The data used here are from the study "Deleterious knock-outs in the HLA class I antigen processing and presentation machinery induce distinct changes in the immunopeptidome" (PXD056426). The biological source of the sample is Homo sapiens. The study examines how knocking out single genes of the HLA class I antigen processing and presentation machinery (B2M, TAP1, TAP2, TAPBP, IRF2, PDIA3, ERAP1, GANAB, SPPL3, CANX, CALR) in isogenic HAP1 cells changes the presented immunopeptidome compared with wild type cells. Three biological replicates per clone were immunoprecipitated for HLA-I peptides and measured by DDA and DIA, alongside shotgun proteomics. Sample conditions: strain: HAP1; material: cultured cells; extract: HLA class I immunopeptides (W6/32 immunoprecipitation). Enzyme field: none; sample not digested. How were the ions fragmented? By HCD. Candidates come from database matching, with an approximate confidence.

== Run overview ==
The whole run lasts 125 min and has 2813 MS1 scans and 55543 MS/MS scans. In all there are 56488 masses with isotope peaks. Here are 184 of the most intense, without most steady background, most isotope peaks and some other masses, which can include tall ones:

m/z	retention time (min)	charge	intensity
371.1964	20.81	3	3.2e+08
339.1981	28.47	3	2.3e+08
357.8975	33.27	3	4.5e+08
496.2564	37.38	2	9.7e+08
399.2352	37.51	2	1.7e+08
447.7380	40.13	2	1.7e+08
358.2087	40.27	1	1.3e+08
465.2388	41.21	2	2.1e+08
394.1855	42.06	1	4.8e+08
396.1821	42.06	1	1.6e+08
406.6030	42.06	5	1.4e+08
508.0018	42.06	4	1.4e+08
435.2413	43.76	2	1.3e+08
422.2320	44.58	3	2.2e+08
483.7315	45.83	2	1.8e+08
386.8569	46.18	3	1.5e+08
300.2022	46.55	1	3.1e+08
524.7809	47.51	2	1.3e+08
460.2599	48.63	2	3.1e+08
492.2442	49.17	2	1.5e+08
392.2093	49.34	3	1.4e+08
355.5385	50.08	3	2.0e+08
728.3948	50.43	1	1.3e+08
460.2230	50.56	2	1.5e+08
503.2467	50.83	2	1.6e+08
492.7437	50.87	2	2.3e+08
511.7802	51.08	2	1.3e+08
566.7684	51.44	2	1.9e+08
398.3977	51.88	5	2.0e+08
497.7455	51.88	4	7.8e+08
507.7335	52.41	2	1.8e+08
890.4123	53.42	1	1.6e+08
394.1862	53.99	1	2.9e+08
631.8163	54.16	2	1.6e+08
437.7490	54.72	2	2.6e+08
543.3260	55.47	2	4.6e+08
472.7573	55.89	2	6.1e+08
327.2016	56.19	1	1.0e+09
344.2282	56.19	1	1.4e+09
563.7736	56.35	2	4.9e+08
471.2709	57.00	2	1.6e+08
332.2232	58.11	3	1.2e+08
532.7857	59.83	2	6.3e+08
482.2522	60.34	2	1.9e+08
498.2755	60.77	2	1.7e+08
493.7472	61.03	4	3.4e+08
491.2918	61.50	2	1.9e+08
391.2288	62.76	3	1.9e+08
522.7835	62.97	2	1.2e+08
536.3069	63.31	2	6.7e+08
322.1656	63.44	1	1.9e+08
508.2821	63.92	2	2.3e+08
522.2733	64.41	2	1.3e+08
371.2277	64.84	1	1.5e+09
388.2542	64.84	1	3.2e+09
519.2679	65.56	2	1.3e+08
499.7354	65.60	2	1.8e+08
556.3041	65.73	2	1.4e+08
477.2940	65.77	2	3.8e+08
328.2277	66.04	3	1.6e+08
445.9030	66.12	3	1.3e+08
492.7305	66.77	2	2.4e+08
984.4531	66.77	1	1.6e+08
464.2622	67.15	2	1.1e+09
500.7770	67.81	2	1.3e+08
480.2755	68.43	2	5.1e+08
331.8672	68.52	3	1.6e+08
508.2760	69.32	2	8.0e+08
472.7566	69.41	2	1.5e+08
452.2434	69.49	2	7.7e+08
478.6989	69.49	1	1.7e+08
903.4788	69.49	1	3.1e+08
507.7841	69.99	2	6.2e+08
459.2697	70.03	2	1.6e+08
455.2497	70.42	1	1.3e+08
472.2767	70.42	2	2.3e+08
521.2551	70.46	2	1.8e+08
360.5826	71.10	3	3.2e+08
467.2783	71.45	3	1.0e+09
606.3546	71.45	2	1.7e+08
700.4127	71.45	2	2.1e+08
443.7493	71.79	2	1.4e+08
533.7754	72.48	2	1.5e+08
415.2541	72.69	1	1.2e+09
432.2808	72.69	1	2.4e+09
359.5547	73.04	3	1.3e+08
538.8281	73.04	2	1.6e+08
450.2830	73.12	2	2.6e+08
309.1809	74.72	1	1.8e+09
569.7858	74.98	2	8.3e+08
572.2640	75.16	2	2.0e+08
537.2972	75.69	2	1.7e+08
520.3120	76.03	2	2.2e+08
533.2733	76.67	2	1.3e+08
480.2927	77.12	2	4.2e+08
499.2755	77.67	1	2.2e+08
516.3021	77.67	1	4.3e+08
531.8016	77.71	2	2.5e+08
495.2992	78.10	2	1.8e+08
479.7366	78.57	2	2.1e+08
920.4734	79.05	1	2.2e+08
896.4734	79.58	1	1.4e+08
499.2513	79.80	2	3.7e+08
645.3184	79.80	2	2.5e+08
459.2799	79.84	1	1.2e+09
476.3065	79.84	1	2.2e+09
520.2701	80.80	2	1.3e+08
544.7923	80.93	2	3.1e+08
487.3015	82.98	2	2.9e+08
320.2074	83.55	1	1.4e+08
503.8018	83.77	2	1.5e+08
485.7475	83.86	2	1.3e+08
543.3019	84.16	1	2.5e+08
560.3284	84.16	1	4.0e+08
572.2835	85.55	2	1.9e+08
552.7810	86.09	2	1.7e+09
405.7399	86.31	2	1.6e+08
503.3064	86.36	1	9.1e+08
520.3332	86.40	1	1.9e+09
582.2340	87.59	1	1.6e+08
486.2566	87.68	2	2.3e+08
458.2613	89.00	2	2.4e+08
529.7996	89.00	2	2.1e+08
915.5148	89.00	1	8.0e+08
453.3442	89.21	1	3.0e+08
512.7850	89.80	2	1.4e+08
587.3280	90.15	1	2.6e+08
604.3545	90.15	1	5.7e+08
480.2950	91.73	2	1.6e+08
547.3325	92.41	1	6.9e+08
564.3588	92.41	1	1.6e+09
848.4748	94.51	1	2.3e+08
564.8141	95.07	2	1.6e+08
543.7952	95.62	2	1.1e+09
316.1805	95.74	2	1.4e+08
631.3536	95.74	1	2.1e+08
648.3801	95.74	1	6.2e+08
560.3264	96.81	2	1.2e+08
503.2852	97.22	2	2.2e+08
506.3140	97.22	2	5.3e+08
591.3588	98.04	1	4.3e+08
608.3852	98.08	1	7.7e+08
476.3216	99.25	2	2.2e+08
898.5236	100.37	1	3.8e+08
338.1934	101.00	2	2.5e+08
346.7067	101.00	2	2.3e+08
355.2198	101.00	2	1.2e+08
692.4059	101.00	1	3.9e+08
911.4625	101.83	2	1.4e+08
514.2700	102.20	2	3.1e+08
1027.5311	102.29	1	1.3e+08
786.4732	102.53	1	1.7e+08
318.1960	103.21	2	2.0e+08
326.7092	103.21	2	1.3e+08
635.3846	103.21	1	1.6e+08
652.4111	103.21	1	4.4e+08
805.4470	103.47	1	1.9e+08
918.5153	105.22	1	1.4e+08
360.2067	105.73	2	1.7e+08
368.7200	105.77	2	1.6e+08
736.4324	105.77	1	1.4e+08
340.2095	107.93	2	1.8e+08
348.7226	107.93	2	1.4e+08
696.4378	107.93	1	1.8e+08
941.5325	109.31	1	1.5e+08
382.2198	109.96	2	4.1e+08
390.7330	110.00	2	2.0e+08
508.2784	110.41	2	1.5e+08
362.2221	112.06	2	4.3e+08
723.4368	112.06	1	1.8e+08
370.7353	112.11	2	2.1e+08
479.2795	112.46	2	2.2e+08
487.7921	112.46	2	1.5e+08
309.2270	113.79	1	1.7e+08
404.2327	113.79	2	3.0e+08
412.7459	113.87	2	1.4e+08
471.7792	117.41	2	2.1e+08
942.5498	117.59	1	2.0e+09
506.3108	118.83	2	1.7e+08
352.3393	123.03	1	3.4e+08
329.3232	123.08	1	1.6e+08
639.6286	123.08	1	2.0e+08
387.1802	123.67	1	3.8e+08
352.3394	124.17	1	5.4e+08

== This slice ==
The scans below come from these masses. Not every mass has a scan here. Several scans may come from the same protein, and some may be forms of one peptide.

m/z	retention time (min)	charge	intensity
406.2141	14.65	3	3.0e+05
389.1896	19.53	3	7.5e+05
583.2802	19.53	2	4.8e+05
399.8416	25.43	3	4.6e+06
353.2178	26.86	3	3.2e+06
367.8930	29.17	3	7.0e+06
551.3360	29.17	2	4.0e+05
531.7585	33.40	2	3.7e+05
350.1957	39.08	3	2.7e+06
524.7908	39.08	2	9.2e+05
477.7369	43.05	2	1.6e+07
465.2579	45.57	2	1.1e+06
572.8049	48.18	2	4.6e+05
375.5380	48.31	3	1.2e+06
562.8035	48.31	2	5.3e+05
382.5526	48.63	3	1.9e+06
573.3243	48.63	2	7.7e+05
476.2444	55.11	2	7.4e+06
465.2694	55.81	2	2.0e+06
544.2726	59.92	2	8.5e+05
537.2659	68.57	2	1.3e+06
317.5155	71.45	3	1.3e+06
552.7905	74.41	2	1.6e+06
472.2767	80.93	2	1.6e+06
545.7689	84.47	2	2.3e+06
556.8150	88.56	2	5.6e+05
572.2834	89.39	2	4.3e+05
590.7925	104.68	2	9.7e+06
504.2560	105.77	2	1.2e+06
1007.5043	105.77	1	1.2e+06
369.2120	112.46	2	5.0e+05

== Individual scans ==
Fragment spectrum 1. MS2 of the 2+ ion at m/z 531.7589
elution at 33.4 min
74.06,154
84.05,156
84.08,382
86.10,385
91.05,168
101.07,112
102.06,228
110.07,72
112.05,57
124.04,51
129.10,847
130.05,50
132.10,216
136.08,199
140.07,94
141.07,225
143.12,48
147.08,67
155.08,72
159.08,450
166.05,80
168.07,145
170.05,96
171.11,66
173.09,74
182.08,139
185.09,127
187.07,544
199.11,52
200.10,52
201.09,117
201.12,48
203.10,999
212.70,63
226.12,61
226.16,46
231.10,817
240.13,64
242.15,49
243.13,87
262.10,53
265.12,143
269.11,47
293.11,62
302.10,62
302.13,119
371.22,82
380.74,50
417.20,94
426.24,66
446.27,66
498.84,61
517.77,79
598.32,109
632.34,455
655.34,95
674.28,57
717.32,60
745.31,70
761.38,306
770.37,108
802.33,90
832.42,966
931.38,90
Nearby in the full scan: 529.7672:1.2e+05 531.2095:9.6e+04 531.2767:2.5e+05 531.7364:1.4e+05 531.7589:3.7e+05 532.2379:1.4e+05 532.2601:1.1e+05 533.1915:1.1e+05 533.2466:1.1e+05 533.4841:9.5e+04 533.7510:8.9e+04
Top hit: TEAEGERSAL (almost certain, 99%)
Identified fragments: 74.06 a1; 84.05 E-H2O immonium; 86.10 L/I immonium; 102.06 E immonium; 132.10 y1; 141.07 int(SA-H2O); 159.08 int(SA); 173.09 int(EA-CO); 187.07 int(EG); 201.09 int(EA); 203.10 a2; 231.10 b2; 302.13 b3; 446.27 y4; 632.34 y6; 761.38 y7; 832.42 y8

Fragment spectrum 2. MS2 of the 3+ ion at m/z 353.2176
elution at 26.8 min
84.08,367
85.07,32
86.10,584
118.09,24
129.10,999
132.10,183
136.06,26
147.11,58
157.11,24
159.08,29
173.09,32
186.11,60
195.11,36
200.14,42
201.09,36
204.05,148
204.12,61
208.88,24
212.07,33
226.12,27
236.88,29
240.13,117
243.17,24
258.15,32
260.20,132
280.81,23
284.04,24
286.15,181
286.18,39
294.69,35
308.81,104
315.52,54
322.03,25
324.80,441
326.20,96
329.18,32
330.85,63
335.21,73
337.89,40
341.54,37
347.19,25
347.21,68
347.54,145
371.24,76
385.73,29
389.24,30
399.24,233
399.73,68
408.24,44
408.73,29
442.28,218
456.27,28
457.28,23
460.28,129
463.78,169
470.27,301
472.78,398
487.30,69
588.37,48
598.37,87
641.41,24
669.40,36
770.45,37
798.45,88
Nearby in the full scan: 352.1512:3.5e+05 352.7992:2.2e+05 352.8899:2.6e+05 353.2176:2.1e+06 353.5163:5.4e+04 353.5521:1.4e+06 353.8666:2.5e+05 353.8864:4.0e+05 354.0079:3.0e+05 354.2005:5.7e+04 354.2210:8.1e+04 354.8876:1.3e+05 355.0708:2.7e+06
Top hit: RELAKAEKL (almost certain, 99%)
Identified fragments: 84.08 K-NH3 immonium; 86.10 L/I immonium; 132.10 y1; 173.09 int(AE-CO); 200.14 int(AK); 201.09 int(AE); 240.13 int(EK-H2O); 243.17 y2-NH3; 258.15 int(EK); 260.20 y2; 286.15 b2; 286.18 y5-NH3²⁺; 294.69 y5²⁺; 326.20 b6-H2O²⁺; 329.18 int(KAE); 335.21 b6²⁺; 347.21 precursor-H2O³⁺; 347.54 precursor-NH3³⁺; 371.24 a3; 389.24 y3; 399.24 b3; 399.73 b7²⁺; 442.28 a4; 457.28 int(KAEK); 460.28 y4; 463.78 b8²⁺; 470.27 b4; 588.37 y5; 598.37 b5; 641.41 a6; 669.40 b6; 770.45 a7; 798.45 b7

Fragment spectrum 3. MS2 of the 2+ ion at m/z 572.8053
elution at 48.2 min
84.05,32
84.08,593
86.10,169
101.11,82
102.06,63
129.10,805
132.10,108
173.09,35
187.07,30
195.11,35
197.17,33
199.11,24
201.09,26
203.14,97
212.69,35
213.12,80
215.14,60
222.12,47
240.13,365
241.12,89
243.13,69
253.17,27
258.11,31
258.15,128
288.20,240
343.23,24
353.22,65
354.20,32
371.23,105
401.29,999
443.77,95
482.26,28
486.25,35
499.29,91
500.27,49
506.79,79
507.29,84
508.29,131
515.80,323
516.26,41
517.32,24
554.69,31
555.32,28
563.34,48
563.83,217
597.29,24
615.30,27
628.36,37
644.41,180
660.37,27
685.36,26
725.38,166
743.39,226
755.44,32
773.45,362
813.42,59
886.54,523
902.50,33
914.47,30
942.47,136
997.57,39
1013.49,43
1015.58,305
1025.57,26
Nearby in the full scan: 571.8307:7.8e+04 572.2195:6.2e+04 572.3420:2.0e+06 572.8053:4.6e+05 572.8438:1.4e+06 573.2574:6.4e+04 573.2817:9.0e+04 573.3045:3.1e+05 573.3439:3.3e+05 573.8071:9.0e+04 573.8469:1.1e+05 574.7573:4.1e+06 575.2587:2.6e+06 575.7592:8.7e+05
Top hit: AEQRVTAGEAL (highly likely, 90%)
Identified fragments: 84.05 E-H2O immonium; 86.10 L/I immonium; 102.06 E immonium; 132.10 y1; 173.09 a2; 201.09 b2; 203.14 y2; 685.36 b6; 813.42 b8; 914.47 a9; 942.47 b9; 1013.49 b10
Looks chimeric with: KEIEKDLRL (2+), giving 258.15 b2; 288.20 y2; 371.23 b3; 401.29 y3; 500.27 b4; 628.36 b5; 644.41 y5; 743.39 b6; 773.45 y6; 886.54 y7; 1015.58 y8

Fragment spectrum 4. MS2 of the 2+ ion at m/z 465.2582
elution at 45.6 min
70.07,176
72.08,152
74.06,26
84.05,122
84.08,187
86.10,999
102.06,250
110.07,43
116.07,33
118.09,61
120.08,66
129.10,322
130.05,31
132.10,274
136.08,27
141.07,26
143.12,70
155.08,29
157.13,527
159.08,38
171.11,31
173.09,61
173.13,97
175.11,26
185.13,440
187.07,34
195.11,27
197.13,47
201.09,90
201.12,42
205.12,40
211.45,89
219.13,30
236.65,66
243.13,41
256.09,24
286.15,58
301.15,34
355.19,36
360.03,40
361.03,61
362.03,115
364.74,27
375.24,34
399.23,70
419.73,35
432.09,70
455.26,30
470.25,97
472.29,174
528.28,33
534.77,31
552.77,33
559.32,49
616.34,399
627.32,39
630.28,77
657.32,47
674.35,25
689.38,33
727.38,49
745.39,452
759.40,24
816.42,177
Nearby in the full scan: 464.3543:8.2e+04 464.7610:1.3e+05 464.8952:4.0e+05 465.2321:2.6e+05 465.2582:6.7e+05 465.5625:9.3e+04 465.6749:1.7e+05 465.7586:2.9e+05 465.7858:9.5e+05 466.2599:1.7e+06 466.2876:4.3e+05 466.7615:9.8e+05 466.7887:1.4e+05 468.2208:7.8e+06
Top hit: LAEGSPRSL (almost certain, 99%)
Identified fragments: 70.07 P immonium; 84.05 E-H2O immonium; 86.10 L/I immonium; 102.06 E immonium; 132.10 y1; 157.13 a2; 159.08 int(EG-CO); 173.09 int(AE-CO); 185.13 b2; 187.07 int(EG); 201.09 int(AE); 201.12 y2-H2O; 219.13 y2; 236.65 y4²⁺; 375.24 y3; 455.26 y4-NH3; 472.29 y4; 559.32 y5; 616.34 y6; 727.38 y7-H2O; 745.39 y7; 816.42 y8

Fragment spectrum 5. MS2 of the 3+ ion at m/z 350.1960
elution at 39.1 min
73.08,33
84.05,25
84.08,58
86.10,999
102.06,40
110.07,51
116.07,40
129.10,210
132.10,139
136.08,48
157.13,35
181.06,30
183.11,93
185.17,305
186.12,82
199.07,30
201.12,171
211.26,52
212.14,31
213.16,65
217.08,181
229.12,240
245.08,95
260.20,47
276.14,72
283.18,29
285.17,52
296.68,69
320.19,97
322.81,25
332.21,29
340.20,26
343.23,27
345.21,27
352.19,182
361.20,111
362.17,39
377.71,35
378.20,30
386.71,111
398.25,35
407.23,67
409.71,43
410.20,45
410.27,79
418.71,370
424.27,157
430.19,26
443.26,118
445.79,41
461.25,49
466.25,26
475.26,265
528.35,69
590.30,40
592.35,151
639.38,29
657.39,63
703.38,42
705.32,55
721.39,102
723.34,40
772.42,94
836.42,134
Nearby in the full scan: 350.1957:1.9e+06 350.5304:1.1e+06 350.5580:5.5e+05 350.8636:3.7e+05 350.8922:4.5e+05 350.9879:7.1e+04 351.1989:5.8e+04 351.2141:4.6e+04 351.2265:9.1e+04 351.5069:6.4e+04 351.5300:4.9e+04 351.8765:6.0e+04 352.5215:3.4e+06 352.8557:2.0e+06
Top hit: VLDEGKM[Oxidation]KL (almost certain, 99%)
Identified fragments: 84.05 E-H2O immonium; 84.08 K-NH3 immonium; 86.10 L/I immonium; 102.06 E immonium; 132.10 y1; 185.17 a2; 186.12 int(GK); 201.12 int(LD-CO); 213.16 b2; 217.08 int(DE-CO); 229.12 int(LD); 245.08 int(DE); 260.20 y2; 276.14 int(KM[Oxidation]); 296.68 y5²⁺; 343.23 y3-CH4SO; 352.19 y6-H2O²⁺; 361.20 y6²⁺; 386.71 y7-CH4SO²⁺; 407.23 y3; 409.71 y7-H2O²⁺; 410.20 y7-NH3²⁺; 418.71 y7²⁺; 430.19 int(DEGK); 443.26 y8-CH4SO²⁺; 461.25 int(GKM[Oxidation]K); 466.25 y8-H2O²⁺; 475.26 y8²⁺; 528.35 y5-CH4SO; 592.35 y5; 657.39 y6-CH4SO; 703.38 y6-H2O; 721.39 y6; 772.42 y7-CH4SO; 836.42 y7

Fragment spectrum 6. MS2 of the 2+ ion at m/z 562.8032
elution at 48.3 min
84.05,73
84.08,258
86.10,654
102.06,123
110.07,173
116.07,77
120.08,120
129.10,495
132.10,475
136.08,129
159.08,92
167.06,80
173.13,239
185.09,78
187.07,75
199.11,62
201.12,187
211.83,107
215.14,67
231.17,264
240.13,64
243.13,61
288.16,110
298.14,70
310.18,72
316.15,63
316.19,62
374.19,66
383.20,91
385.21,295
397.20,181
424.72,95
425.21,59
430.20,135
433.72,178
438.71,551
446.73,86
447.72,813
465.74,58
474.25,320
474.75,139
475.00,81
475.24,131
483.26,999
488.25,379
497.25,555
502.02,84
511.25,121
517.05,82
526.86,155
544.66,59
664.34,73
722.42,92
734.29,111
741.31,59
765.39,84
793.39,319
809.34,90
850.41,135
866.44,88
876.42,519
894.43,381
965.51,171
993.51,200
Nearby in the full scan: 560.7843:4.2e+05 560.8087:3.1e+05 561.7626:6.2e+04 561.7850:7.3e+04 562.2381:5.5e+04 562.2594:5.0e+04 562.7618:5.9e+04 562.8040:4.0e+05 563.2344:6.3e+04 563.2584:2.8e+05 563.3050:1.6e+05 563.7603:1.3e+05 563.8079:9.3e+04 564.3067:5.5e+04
Top hit: KERSYETVL (highly likely, 95%)
Identified fragments: 84.05 E-H2O immonium; 84.08 K-NH3 immonium; 86.10 L/I immonium; 102.06 E immonium; 132.10 y1; 136.08 Y immonium; 173.13 int(TV-CO); 201.12 int(TV); 231.17 y2; 240.13 b2-H2O; 397.20 b6²⁺; 438.71 b7-H2O²⁺; 447.72 b7²⁺; 488.25 b8-H2O²⁺; 497.25 b8²⁺; 664.34 b5; 765.39 a6; 793.39 b6; 866.44 a7; 876.42 b7-H2O; 894.43 b7; 965.51 a8; 993.51 b8

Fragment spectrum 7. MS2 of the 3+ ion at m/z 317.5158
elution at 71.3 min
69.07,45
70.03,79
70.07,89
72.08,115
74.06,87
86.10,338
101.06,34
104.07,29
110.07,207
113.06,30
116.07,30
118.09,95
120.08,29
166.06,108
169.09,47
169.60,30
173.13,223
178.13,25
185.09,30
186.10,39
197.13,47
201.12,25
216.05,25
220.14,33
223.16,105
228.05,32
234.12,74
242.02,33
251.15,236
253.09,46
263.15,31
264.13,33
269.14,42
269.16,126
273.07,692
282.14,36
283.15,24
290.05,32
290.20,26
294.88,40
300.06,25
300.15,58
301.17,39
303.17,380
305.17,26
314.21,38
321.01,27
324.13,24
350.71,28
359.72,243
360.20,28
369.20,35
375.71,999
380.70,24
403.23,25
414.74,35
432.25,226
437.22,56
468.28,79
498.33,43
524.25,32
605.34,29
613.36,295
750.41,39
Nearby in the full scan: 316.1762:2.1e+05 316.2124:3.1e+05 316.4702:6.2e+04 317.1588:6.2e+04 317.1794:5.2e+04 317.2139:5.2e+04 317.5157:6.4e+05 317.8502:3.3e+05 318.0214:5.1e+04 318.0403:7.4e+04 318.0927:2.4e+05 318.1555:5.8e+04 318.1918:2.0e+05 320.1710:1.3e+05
Top hit: SLLSPHPTV (about even, 45%); alternatively SLEHGIVPV (less likely, 25%); alternatively other (less likely, 30%)
The evidence is split between these peptides.
Identified fragments, assuming the first: 70.07 P immonium; 72.08 V immonium; 74.06 T immonium; 86.10 L/I immonium; 110.07 H immonium; 118.09 y1; 173.13 a2; 201.12 b2; 314.21 b3; 375.71 y7²⁺; 432.25 y8²⁺; 750.41 y7

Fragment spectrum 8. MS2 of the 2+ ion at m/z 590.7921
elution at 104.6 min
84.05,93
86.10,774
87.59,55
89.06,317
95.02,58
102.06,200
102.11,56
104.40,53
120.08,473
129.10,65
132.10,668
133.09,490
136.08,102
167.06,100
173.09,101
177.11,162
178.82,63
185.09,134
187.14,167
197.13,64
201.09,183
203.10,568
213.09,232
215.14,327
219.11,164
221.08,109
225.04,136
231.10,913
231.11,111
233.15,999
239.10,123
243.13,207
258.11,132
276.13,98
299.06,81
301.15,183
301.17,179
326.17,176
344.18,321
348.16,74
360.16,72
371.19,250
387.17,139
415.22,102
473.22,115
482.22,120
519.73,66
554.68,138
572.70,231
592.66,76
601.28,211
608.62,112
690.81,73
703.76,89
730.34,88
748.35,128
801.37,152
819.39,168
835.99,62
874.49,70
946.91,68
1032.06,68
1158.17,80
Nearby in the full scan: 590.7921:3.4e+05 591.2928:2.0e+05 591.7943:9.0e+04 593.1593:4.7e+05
Top hit: TEIEQFAETL (almost certain, 99%)
Identified fragments: 84.05 E-H2O immonium; 86.10 L/I immonium; 102.06 E immonium; 120.08 F immonium; 132.10 y1; 173.09 int(AE-CO); 201.09 int(AE); 203.10 a2; 213.09 b2-H2O; 215.14 y2-H2O; 219.11 int(FA); 231.10 b2; 233.15 y2; 243.13 int(EI); 258.11 int(EQ); 276.13 int(QF); 326.17 b3-H2O; 344.18 b3; 348.16 int(FAE); 371.19 int(IEQ); 415.22 y4-H2O; 473.22 b4; 601.28 b5; 730.34 b6-H2O; 748.35 b6; 801.37 b7-H2O; 819.39 b7

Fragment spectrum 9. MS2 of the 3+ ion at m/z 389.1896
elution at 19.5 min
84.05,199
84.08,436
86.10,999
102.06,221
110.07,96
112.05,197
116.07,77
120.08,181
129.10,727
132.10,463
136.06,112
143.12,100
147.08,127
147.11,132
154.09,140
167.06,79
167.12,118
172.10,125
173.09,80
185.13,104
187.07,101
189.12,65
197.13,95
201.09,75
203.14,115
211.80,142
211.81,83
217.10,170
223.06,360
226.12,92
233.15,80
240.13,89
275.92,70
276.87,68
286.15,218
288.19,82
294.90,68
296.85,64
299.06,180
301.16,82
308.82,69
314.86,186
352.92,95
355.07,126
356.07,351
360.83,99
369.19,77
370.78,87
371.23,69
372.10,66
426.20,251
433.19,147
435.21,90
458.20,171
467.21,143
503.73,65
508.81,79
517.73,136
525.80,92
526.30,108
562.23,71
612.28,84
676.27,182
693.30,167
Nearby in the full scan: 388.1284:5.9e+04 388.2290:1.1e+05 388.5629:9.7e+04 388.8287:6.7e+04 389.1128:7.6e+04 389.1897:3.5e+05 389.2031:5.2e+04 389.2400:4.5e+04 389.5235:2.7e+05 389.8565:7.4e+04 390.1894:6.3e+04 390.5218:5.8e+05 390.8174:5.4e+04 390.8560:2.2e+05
Top hit: REM[Oxidation]ENKETL (almost certain, 99%)
Identified fragments: 84.05 E-H2O immonium; 84.08 K-NH3 immonium; 86.10 L/I immonium; 102.06 E immonium; 132.10 y1; 217.10 b3²⁺; 233.15 y2; 286.15 b2; 369.19 b3-CH4SO; 433.19 b3; 458.20 b7-H2O²⁺; 467.21 b7²⁺; 517.73 b8²⁺; 562.23 b4; 612.28 b5-CH4SO; 676.27 b5

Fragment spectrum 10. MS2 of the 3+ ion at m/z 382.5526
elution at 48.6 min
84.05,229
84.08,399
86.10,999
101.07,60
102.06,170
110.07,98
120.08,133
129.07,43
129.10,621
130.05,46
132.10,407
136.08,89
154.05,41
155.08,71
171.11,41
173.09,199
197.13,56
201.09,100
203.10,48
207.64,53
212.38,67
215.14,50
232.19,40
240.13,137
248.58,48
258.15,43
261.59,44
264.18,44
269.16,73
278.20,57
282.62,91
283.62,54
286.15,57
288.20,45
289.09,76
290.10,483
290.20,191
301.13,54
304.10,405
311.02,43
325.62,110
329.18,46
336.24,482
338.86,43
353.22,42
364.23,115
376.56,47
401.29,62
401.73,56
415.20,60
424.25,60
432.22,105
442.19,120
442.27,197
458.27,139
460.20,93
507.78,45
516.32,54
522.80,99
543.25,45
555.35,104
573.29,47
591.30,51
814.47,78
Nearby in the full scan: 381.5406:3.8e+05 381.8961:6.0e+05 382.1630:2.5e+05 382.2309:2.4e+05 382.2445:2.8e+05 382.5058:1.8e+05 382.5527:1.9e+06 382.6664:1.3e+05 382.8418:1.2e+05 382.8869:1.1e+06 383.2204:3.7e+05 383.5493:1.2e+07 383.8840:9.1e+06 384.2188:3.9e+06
Top hit: AEKIIKEDSL (almost certain, 98%)
Identified fragments: 84.05 E-H2O immonium; 84.08 K-NH3 immonium; 86.10 L/I immonium; 102.06 E immonium; 132.10 y1; 173.09 a2; 201.09 b2; 329.18 b3; 424.25 b4-H2O; 442.27 b4; 460.20 int(KEDS); 507.78 b9²⁺; 555.35 b5; 573.29 y5-H2O; 591.30 y5

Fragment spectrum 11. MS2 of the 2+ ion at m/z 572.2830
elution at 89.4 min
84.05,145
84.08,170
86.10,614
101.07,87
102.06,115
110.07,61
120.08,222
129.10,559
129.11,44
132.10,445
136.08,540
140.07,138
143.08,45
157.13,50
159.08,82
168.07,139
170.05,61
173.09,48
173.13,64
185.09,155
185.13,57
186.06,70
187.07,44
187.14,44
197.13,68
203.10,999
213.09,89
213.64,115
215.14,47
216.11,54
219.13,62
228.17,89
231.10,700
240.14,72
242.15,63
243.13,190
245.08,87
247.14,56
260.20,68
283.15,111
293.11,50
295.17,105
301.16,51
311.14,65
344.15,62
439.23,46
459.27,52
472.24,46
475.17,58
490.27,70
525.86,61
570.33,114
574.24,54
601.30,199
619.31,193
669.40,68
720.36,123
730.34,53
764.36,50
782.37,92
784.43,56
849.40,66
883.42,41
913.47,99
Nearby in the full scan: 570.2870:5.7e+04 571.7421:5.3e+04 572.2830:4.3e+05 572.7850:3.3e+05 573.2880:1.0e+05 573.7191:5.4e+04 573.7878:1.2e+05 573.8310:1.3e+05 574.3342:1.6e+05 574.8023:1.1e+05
Top hit: TEEDVKFYL (almost certain, 99%)
Identified fragments: 84.05 E-H2O immonium; 84.08 K-NH3 immonium; 86.10 L/I immonium; 102.06 E immonium; 120.08 F immonium; 132.10 y1; 136.08 Y immonium; 203.10 a2; 213.09 b2-H2O; 228.17 int(VK); 231.10 b2; 245.08 int(ED); 283.15 int(FY-CO); 295.17 y2; 311.14 int(FY); 344.15 int(EDV); 439.23 int(KFY); 472.24 int(EDVK); 475.17 b4; 490.27 int(DVKF); 570.33 y4; 574.24 b5; 669.40 y5; 784.43 y6; 849.40 b7; 913.47 y7

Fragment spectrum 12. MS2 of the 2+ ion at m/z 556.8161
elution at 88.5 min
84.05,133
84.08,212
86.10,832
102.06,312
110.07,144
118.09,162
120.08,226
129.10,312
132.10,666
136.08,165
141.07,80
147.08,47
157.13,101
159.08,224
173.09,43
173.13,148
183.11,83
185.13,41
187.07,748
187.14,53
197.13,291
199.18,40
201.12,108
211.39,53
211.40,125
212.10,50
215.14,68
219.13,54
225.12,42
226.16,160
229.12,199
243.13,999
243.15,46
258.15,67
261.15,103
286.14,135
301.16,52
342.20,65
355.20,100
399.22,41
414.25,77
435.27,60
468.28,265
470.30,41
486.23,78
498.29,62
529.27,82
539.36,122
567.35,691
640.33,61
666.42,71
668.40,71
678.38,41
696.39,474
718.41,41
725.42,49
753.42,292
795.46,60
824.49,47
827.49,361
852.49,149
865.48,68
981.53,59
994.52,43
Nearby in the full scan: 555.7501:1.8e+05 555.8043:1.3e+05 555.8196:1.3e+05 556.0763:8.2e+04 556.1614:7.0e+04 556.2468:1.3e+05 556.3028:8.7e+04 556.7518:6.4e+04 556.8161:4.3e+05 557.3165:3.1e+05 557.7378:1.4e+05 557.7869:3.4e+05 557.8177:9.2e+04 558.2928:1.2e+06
Top hit: GEVPKELVEL (almost certain, 99%)
Identified fragments: 84.05 E-H2O immonium; 84.08 K-NH3 immonium; 86.10 L/I immonium; 102.06 E immonium; 132.10 y1; 159.08 a2; 187.07 b2; 197.13 int(VP); 201.12 int(EV-CO); 226.16 int(PK); 229.12 int(EV); 243.13 y2-H2O; 258.15 a3; 261.15 y2; 286.14 b3; 342.20 y3-H2O; 355.20 int(PKE); 414.25 y7²⁺; 468.28 int(PKEL); 470.30 int(KELV); 567.35 int(PKELV); 640.33 b6; 696.39 int(PKELVE); 725.42 a7; 753.42 b7; 824.49 a8; 827.49 y7; 852.49 b8; 981.53 b9

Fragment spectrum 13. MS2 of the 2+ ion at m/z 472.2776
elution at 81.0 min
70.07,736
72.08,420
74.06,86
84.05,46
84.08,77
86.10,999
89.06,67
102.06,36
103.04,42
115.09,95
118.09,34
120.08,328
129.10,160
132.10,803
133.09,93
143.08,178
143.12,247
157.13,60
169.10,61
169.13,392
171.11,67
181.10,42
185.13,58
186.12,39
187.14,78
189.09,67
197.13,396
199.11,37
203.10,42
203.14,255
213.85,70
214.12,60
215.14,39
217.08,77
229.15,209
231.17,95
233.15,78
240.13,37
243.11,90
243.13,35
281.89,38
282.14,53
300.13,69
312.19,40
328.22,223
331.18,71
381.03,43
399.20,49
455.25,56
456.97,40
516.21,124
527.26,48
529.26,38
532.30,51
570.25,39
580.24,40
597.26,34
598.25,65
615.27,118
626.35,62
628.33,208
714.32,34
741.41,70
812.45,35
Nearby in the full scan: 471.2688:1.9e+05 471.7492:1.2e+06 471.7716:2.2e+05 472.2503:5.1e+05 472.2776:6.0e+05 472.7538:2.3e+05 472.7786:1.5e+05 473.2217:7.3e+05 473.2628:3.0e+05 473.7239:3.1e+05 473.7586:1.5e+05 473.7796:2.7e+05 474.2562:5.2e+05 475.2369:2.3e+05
Top hit: KEVGDVIAL (highly likely, 95%)
Identified fragments: 72.08 V immonium; 84.05 E-H2O immonium; 84.08 K-NH3 immonium; 86.10 L/I immonium; 102.06 E immonium; 132.10 y1; 185.13 y2-H2O; 199.11 b4-NH3²⁺; 203.14 y2; 240.13 b2-H2O; 529.26 b5; 628.33 b6; 741.41 b7; 812.45 b8

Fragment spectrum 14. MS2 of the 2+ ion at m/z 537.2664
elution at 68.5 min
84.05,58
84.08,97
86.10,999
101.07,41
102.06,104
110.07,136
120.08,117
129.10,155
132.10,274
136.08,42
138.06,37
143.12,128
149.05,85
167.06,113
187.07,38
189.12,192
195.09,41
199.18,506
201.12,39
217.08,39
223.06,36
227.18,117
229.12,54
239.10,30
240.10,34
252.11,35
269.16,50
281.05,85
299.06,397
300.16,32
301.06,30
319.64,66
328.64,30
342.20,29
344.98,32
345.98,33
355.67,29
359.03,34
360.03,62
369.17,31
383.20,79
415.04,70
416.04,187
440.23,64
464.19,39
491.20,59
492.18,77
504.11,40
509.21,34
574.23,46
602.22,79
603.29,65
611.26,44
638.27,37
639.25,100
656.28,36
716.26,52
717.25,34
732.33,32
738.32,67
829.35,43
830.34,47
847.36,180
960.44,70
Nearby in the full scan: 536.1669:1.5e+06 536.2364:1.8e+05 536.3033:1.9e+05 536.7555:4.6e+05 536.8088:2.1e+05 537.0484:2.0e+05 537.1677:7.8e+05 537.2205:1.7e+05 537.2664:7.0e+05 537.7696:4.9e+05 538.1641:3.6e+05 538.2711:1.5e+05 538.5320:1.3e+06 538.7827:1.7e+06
Top hit: ILDEYGHNL (almost certain, 99%)
Identified fragments: 84.05 E-H2O immonium; 86.10 L/I immonium; 102.06 E immonium; 110.07 H immonium; 132.10 y1; 136.08 Y immonium; 195.09 int(GH); 199.18 a2; 227.18 b2; 229.12 y2-NH3; 252.11 int(HN); 342.20 b3; 383.20 y3; 440.23 y4; 603.29 y5; 732.33 y6; 829.35 y7-H2O; 830.34 y7-NH3; 847.36 y7; 960.44 y8

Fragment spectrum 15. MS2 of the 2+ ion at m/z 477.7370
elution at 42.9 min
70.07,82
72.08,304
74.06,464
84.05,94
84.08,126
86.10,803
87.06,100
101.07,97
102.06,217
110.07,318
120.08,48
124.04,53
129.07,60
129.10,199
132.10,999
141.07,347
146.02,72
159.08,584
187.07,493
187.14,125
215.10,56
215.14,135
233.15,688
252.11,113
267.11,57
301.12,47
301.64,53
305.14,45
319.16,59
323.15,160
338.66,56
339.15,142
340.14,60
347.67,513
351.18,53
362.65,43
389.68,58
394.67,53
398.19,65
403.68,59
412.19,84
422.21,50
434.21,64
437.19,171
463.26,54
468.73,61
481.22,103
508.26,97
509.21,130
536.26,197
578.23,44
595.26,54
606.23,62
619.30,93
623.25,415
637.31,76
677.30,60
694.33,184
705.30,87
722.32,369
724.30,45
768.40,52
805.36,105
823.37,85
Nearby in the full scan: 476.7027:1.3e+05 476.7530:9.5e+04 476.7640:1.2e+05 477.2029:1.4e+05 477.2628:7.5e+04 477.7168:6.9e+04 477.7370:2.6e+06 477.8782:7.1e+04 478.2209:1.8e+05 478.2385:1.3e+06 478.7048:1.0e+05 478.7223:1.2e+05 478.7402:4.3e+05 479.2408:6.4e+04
Top hit: GENAHNVTL (almost certain, 99%)
Identified fragments: 72.08 V immonium; 74.06 T immonium; 84.05 E-H2O immonium; 86.10 L/I immonium; 87.06 N immonium; 102.06 E immonium; 110.07 H immonium; 132.10 y1; 159.08 a2; 187.07 b2; 215.14 y2-H2O; 233.15 y2; 252.11 int(HN); 301.12 b3; 323.15 int(NAH); 351.18 int(HNV); 403.68 b8-NH3²⁺; 412.19 b8²⁺; 422.21 int(AHNV); 437.19 int(NAHN); 468.73 precursor-H2O²⁺; 481.22 a5; 509.21 b5; 595.26 a6; 606.23 b6-NH3; 623.25 b6; 694.33 a7; 705.30 b7-NH3; 722.32 b7; 768.40 y7; 805.36 b8-H2O; 823.37 b8

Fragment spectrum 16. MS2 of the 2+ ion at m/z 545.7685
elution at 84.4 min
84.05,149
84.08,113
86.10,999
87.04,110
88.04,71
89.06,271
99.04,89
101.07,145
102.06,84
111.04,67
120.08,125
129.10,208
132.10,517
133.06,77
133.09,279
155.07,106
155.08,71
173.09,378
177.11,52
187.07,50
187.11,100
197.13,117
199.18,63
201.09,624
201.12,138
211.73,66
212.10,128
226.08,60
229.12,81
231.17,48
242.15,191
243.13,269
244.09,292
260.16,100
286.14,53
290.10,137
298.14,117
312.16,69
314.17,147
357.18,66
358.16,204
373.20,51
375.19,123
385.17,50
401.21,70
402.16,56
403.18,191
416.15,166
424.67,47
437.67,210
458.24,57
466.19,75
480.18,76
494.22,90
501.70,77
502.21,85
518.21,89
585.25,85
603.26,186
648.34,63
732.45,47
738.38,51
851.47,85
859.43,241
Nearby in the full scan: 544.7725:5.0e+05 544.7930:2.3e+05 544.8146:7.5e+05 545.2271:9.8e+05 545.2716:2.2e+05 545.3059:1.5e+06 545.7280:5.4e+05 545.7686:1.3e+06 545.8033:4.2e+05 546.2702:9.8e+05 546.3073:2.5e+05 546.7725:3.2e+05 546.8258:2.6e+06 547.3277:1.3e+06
Top hit: AEISSDIDQL (almost certain, 99%)
Identified fragments: 84.05 E-H2O immonium; 86.10 L/I immonium; 88.04 D immonium; 101.07 Q immonium; 102.06 E immonium; 132.10 y1; 173.09 a2; 201.09 b2; 201.12 int(IS); 229.12 int(DI); 242.15 y2-H2O; 243.13 y2-NH3; 244.09 int(DQ); 260.16 y2; 290.10 int(SSD); 314.17 b3; 357.18 y3-H2O; 358.16 y3-NH3; 375.19 y3; 401.21 b4; 403.18 int(ISSD); 585.25 b6-H2O; 603.26 b6

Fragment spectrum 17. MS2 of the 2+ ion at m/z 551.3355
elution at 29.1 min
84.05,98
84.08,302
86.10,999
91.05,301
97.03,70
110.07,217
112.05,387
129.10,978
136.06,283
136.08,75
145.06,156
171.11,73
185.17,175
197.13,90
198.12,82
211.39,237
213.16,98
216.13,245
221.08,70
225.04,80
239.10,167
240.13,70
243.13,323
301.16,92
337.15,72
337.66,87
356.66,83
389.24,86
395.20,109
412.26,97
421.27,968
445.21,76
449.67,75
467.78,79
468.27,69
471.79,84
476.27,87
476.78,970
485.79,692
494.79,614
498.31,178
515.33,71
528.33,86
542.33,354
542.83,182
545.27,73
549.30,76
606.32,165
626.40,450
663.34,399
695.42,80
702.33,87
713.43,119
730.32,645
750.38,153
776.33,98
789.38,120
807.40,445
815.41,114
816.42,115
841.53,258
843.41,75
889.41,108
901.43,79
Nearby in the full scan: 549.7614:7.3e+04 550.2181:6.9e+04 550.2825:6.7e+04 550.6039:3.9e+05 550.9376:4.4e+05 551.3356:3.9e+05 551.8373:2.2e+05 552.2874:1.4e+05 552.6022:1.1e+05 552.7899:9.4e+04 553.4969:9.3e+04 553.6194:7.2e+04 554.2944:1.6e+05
Top hit: REVLKSKEL (highly likely, 90%); alternatively RKVELSKEL (less likely, 5%)
The evidence is split between these peptides.
Identified fragments, assuming the first: 84.05 E-H2O immonium; 84.08 K-NH3 immonium; 86.10 L/I immonium; 185.17 int(VL-CO); 198.12 int(KS-H2O); 213.16 int(VL); 216.13 int(KS); 243.13 y2-H2O; 389.24 y3; 412.26 b7-H2O²⁺; 421.27 b7²⁺; 476.27 y4; 476.78 b8-H2O²⁺; 485.79 b8²⁺; 498.31 b4; 542.33 precursor-H2O²⁺; 542.83 precursor-NH3²⁺; 626.40 b5; 695.42 b6-H2O; 713.43 b6; 841.53 b7

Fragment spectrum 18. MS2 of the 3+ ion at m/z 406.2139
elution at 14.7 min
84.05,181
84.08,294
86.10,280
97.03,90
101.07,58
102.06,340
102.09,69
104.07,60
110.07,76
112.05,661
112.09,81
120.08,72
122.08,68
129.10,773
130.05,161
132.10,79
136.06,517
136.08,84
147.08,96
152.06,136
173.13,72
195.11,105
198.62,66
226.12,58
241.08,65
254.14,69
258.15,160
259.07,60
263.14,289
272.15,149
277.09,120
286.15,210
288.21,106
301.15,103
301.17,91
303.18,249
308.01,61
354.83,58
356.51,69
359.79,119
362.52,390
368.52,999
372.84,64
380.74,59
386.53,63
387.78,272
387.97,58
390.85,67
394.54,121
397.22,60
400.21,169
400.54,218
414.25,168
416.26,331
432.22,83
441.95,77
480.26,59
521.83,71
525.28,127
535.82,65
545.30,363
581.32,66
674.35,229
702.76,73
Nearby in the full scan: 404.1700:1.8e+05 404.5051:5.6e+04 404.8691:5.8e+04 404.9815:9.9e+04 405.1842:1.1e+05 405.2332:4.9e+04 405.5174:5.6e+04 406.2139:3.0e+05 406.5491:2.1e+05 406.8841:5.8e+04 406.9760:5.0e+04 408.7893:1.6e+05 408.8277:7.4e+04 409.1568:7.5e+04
Top hit: REKEEEQRL (highly likely, 95%)
Identified fragments: 84.05 E-H2O immonium; 84.08 K-NH3 immonium; 86.10 L/I immonium; 101.07 Q immonium; 102.06 E immonium; 112.09 R-NH3 immonium; 132.10 y1; 198.62 b3-H2O²⁺; 263.14 b4-H2O²⁺; 272.15 b4²⁺; 286.15 b2; 288.21 y2; 397.22 b3-NH3; 400.21 precursor-H2O³⁺; 400.54 precursor-NH3³⁺; 414.25 b3; 416.26 y3; 525.28 b4-H2O; 545.30 y4; 674.35 y5

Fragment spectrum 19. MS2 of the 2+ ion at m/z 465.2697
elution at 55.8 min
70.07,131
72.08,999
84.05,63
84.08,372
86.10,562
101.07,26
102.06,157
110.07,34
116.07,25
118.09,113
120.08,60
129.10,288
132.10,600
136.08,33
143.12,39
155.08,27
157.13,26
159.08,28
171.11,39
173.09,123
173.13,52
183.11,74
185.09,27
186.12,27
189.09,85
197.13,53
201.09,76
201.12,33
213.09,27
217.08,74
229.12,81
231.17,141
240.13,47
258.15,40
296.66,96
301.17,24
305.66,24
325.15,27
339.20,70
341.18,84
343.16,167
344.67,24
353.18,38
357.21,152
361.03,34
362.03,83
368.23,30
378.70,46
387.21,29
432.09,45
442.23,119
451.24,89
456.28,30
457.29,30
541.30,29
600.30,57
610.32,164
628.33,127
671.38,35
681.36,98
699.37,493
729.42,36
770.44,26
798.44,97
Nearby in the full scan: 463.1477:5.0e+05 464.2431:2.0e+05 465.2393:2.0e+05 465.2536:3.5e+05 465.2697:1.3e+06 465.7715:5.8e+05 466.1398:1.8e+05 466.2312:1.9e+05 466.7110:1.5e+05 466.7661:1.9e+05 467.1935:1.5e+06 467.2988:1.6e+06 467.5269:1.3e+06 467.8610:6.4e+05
Top hit: KEVPSSAVL (almost certain, 99%)
Identified fragments: 70.07 P immonium; 72.08 V immonium; 84.05 E-H2O immonium; 84.08 K-NH3 immonium; 86.10 L/I immonium; 102.06 E immonium; 132.10 y1; 143.12 int(AV-CO); 159.08 int(SA); 171.11 int(AV); 185.09 int(PS); 197.13 int(VP); 201.12 int(EV-CO); 229.12 int(EV); 231.17 y2; 240.13 b2-H2O; 258.15 b2; 305.66 b6-H2O²⁺; 339.20 b3-H2O; 341.18 b7-H2O²⁺; 343.16 int(PSSA); 357.21 b3; 442.23 int(PSSAV); 541.30 b5; 610.32 b6-H2O; 628.33 b6; 671.38 a7; 681.36 b7-H2O; 699.37 b7; 770.44 a8; 798.44 b8

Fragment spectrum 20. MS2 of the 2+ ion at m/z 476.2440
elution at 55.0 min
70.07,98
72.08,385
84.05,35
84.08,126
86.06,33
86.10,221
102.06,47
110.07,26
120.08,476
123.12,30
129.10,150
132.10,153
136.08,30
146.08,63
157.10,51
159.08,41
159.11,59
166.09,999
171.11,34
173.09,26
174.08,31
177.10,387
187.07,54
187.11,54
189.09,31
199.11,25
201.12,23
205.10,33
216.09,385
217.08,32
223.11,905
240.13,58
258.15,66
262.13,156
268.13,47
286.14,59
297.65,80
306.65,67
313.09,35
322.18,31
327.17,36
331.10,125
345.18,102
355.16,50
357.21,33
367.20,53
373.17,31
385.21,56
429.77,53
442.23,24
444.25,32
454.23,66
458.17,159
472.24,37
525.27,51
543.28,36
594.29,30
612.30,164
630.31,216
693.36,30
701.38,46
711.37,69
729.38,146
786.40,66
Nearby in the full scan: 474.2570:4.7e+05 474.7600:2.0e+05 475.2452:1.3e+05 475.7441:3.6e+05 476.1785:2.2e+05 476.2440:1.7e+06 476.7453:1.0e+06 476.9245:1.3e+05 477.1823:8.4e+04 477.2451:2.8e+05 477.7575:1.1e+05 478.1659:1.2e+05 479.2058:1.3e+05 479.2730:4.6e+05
Top hit: KESPTSVGF (almost certain, 99%)
Identified fragments: 70.07 P immonium; 72.08 V immonium; 84.05 E-H2O immonium; 84.08 K-NH3 immonium; 102.06 E immonium; 120.08 F immonium; 129.10 int(VG-CO); 157.10 int(VG); 159.11 int(SV-CO); 166.09 y1; 171.11 int(PT-CO); 187.11 int(SV); 189.09 int(TS); 199.11 int(PT); 205.10 y2-H2O; 217.08 int(ES); 223.11 y2; 240.13 b2-H2O; 258.15 b2; 268.13 int(SPT-H2O); 286.14 int(SPT); 306.65 b6-H2O²⁺; 322.18 y3; 327.17 b3-H2O; 345.18 b3; 373.17 int(SPTS); 385.21 int(PTSV); 442.23 b4; 525.27 b5-H2O; 543.28 b5; 612.30 b6-H2O; 630.31 b6; 701.38 a7; 711.37 b7-H2O; 729.38 b7; 786.40 b8

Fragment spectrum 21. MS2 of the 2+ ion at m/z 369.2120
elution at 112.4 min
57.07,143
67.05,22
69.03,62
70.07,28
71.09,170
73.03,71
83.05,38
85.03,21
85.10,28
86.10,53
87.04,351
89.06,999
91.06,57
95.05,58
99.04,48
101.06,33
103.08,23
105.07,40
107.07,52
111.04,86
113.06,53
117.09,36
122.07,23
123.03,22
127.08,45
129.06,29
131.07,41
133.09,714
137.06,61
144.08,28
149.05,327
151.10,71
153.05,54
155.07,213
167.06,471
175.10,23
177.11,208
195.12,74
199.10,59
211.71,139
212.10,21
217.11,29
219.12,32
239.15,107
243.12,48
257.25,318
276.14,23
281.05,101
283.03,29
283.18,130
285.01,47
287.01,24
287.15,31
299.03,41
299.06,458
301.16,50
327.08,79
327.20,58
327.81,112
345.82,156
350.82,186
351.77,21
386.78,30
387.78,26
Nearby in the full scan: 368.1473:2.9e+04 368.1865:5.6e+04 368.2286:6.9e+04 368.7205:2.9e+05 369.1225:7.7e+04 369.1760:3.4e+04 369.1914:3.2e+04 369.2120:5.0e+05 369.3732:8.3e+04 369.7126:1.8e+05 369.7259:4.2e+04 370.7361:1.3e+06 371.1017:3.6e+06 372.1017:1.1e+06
Top hit: no reliable match

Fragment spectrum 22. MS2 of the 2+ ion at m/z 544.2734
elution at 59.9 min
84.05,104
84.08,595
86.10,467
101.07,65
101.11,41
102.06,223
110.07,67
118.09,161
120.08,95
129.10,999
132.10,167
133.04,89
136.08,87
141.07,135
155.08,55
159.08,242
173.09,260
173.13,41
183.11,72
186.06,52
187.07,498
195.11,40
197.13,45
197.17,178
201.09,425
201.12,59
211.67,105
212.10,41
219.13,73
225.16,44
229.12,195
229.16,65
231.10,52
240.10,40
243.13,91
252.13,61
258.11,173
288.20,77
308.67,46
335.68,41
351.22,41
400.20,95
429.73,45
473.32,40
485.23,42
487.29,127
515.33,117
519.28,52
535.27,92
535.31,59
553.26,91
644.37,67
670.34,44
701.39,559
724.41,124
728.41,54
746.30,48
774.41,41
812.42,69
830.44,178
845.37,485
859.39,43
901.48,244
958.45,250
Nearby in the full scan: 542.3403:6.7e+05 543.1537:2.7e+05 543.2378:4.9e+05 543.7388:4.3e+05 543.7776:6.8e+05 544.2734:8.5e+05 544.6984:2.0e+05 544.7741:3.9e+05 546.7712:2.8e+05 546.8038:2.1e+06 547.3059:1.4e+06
Top hit: GEAEGENLRL (almost certain, 99%)
Identified fragments: 84.05 E-H2O immonium; 86.10 L/I immonium; 102.06 E immonium; 132.10 y1; 159.08 a2; 187.07 b2; 240.10 b3-H2O; 258.11 b3; 288.20 y2; 515.33 y4; 535.27 precursor-H2O²⁺; 644.37 y5; 701.39 y6; 812.42 y7-H2O; 830.44 y7; 901.48 y8

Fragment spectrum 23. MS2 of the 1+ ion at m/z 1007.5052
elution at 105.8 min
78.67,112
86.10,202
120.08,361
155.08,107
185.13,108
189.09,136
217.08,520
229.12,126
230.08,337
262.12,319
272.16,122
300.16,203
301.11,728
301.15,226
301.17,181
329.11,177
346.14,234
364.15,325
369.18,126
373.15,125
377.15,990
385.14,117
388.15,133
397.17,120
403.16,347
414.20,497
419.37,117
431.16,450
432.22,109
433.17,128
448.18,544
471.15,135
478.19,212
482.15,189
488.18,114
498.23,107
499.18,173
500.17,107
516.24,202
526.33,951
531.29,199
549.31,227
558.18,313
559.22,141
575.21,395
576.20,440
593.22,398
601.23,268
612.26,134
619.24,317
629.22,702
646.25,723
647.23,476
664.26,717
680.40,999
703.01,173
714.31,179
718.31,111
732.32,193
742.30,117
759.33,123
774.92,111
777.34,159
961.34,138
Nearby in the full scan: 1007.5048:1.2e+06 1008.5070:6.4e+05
Top hit: SEFNDAIVI (almost certain, 99%)
Identified fragments: 86.10 L/I immonium; 120.08 F immonium; 189.09 a2; 217.08 b2; 300.16 int(DAI); 301.11 int(NDA); 364.15 b3; 377.15 int(FND); 414.20 int(NDAI); 448.18 int(FNDA); 478.19 b4; 575.21 b5-H2O; 576.20 b5-NH3; 593.22 b5; 646.25 b6-H2O; 647.23 b6-NH3; 664.26 b6; 759.33 b7-H2O; 777.34 b7

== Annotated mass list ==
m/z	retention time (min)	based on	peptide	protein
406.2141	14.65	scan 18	REKEEEQRL	CSPP1
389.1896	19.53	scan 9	REM[Oxidation]ENKETL	MAP3K1
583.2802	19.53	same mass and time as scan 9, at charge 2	REM[Oxidation]ENKETL	MAP3K1
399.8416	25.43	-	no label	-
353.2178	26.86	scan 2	RELAKAEKL	GRAMD1A
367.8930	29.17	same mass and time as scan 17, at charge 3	REVLKSKEL	MTHFD2
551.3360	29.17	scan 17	REVLKSKEL	MTHFD2
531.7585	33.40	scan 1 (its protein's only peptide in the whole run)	TEAEGERSAL	COBL (rests on one peptide)
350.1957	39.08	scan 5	VLDEGKM[Oxidation]KL	RPS9
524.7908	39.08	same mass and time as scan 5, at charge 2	VLDEGKM[Oxidation]KL	RPS9
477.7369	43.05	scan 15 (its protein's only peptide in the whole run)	GENAHNVTL	ZNF367 (rests on one peptide)
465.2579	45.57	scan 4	LAEGSPRSL	ZNF410
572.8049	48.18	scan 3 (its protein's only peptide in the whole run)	AEQRVTAGEAL	MAPK12 (rests on one peptide)
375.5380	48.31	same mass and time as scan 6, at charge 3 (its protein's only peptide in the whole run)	KERSYETVL	REEP4 (rests on one peptide)
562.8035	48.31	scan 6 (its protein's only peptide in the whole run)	KERSYETVL	REEP4 (rests on one peptide)
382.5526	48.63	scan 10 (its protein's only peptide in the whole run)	AEKIIKEDSL	SALL1 (rests on one peptide)
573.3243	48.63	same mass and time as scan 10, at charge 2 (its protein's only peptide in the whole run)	AEKIIKEDSL	SALL1 (rests on one peptide)
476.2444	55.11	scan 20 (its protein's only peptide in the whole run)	KESPTSVGF	CBX2 (rests on one peptide)
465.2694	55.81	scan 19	KEVPSSAVL	ZNF410
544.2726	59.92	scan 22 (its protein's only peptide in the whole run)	GEAEGENLRL	CEP131 (rests on one peptide)
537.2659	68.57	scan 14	ILDEYGHNL	NEURL4
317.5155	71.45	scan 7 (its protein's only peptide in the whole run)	SLLSPHPTV (only a guess)	ZNF804A, if the peptide is right (rests on one peptide)
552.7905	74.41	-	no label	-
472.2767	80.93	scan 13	KEVGDVIAL	GRAMD1A
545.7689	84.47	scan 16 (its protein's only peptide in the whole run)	AEISSDIDQL	PPARG (rests on one peptide)
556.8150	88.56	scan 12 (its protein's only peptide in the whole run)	GEVPKELVEL	RSF1 (rests on one peptide)
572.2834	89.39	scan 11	TEEDVKFYL	RPS6KA2 (or a close relative)
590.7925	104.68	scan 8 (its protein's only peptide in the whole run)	TEIEQFAETL	PAIP1 (rests on one peptide)
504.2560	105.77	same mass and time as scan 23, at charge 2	SEFNDAIVI	NEURL4
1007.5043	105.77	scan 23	SEFNDAIVI	NEURL4
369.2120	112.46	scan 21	no label	-

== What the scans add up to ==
- Scans 2 and 13: 2 peptides of Protein Aster-A (GRAMD1A, Q96CP6). These scans cover residues 243-251 and 528-536 of its 724 residues.
- Scans 4 and 19: 2 peptides of Zinc finger protein 410 (ZNF410, Q86VK4). These scans cover residues 67-75 and 426-434 of its 478 residues.
- Scans 14 and 23: 2 peptides of Neuralized-like protein 4 (NEURL4, Q96JN8). These scans cover residues 621-629 and 743-751 of its 1562 residues.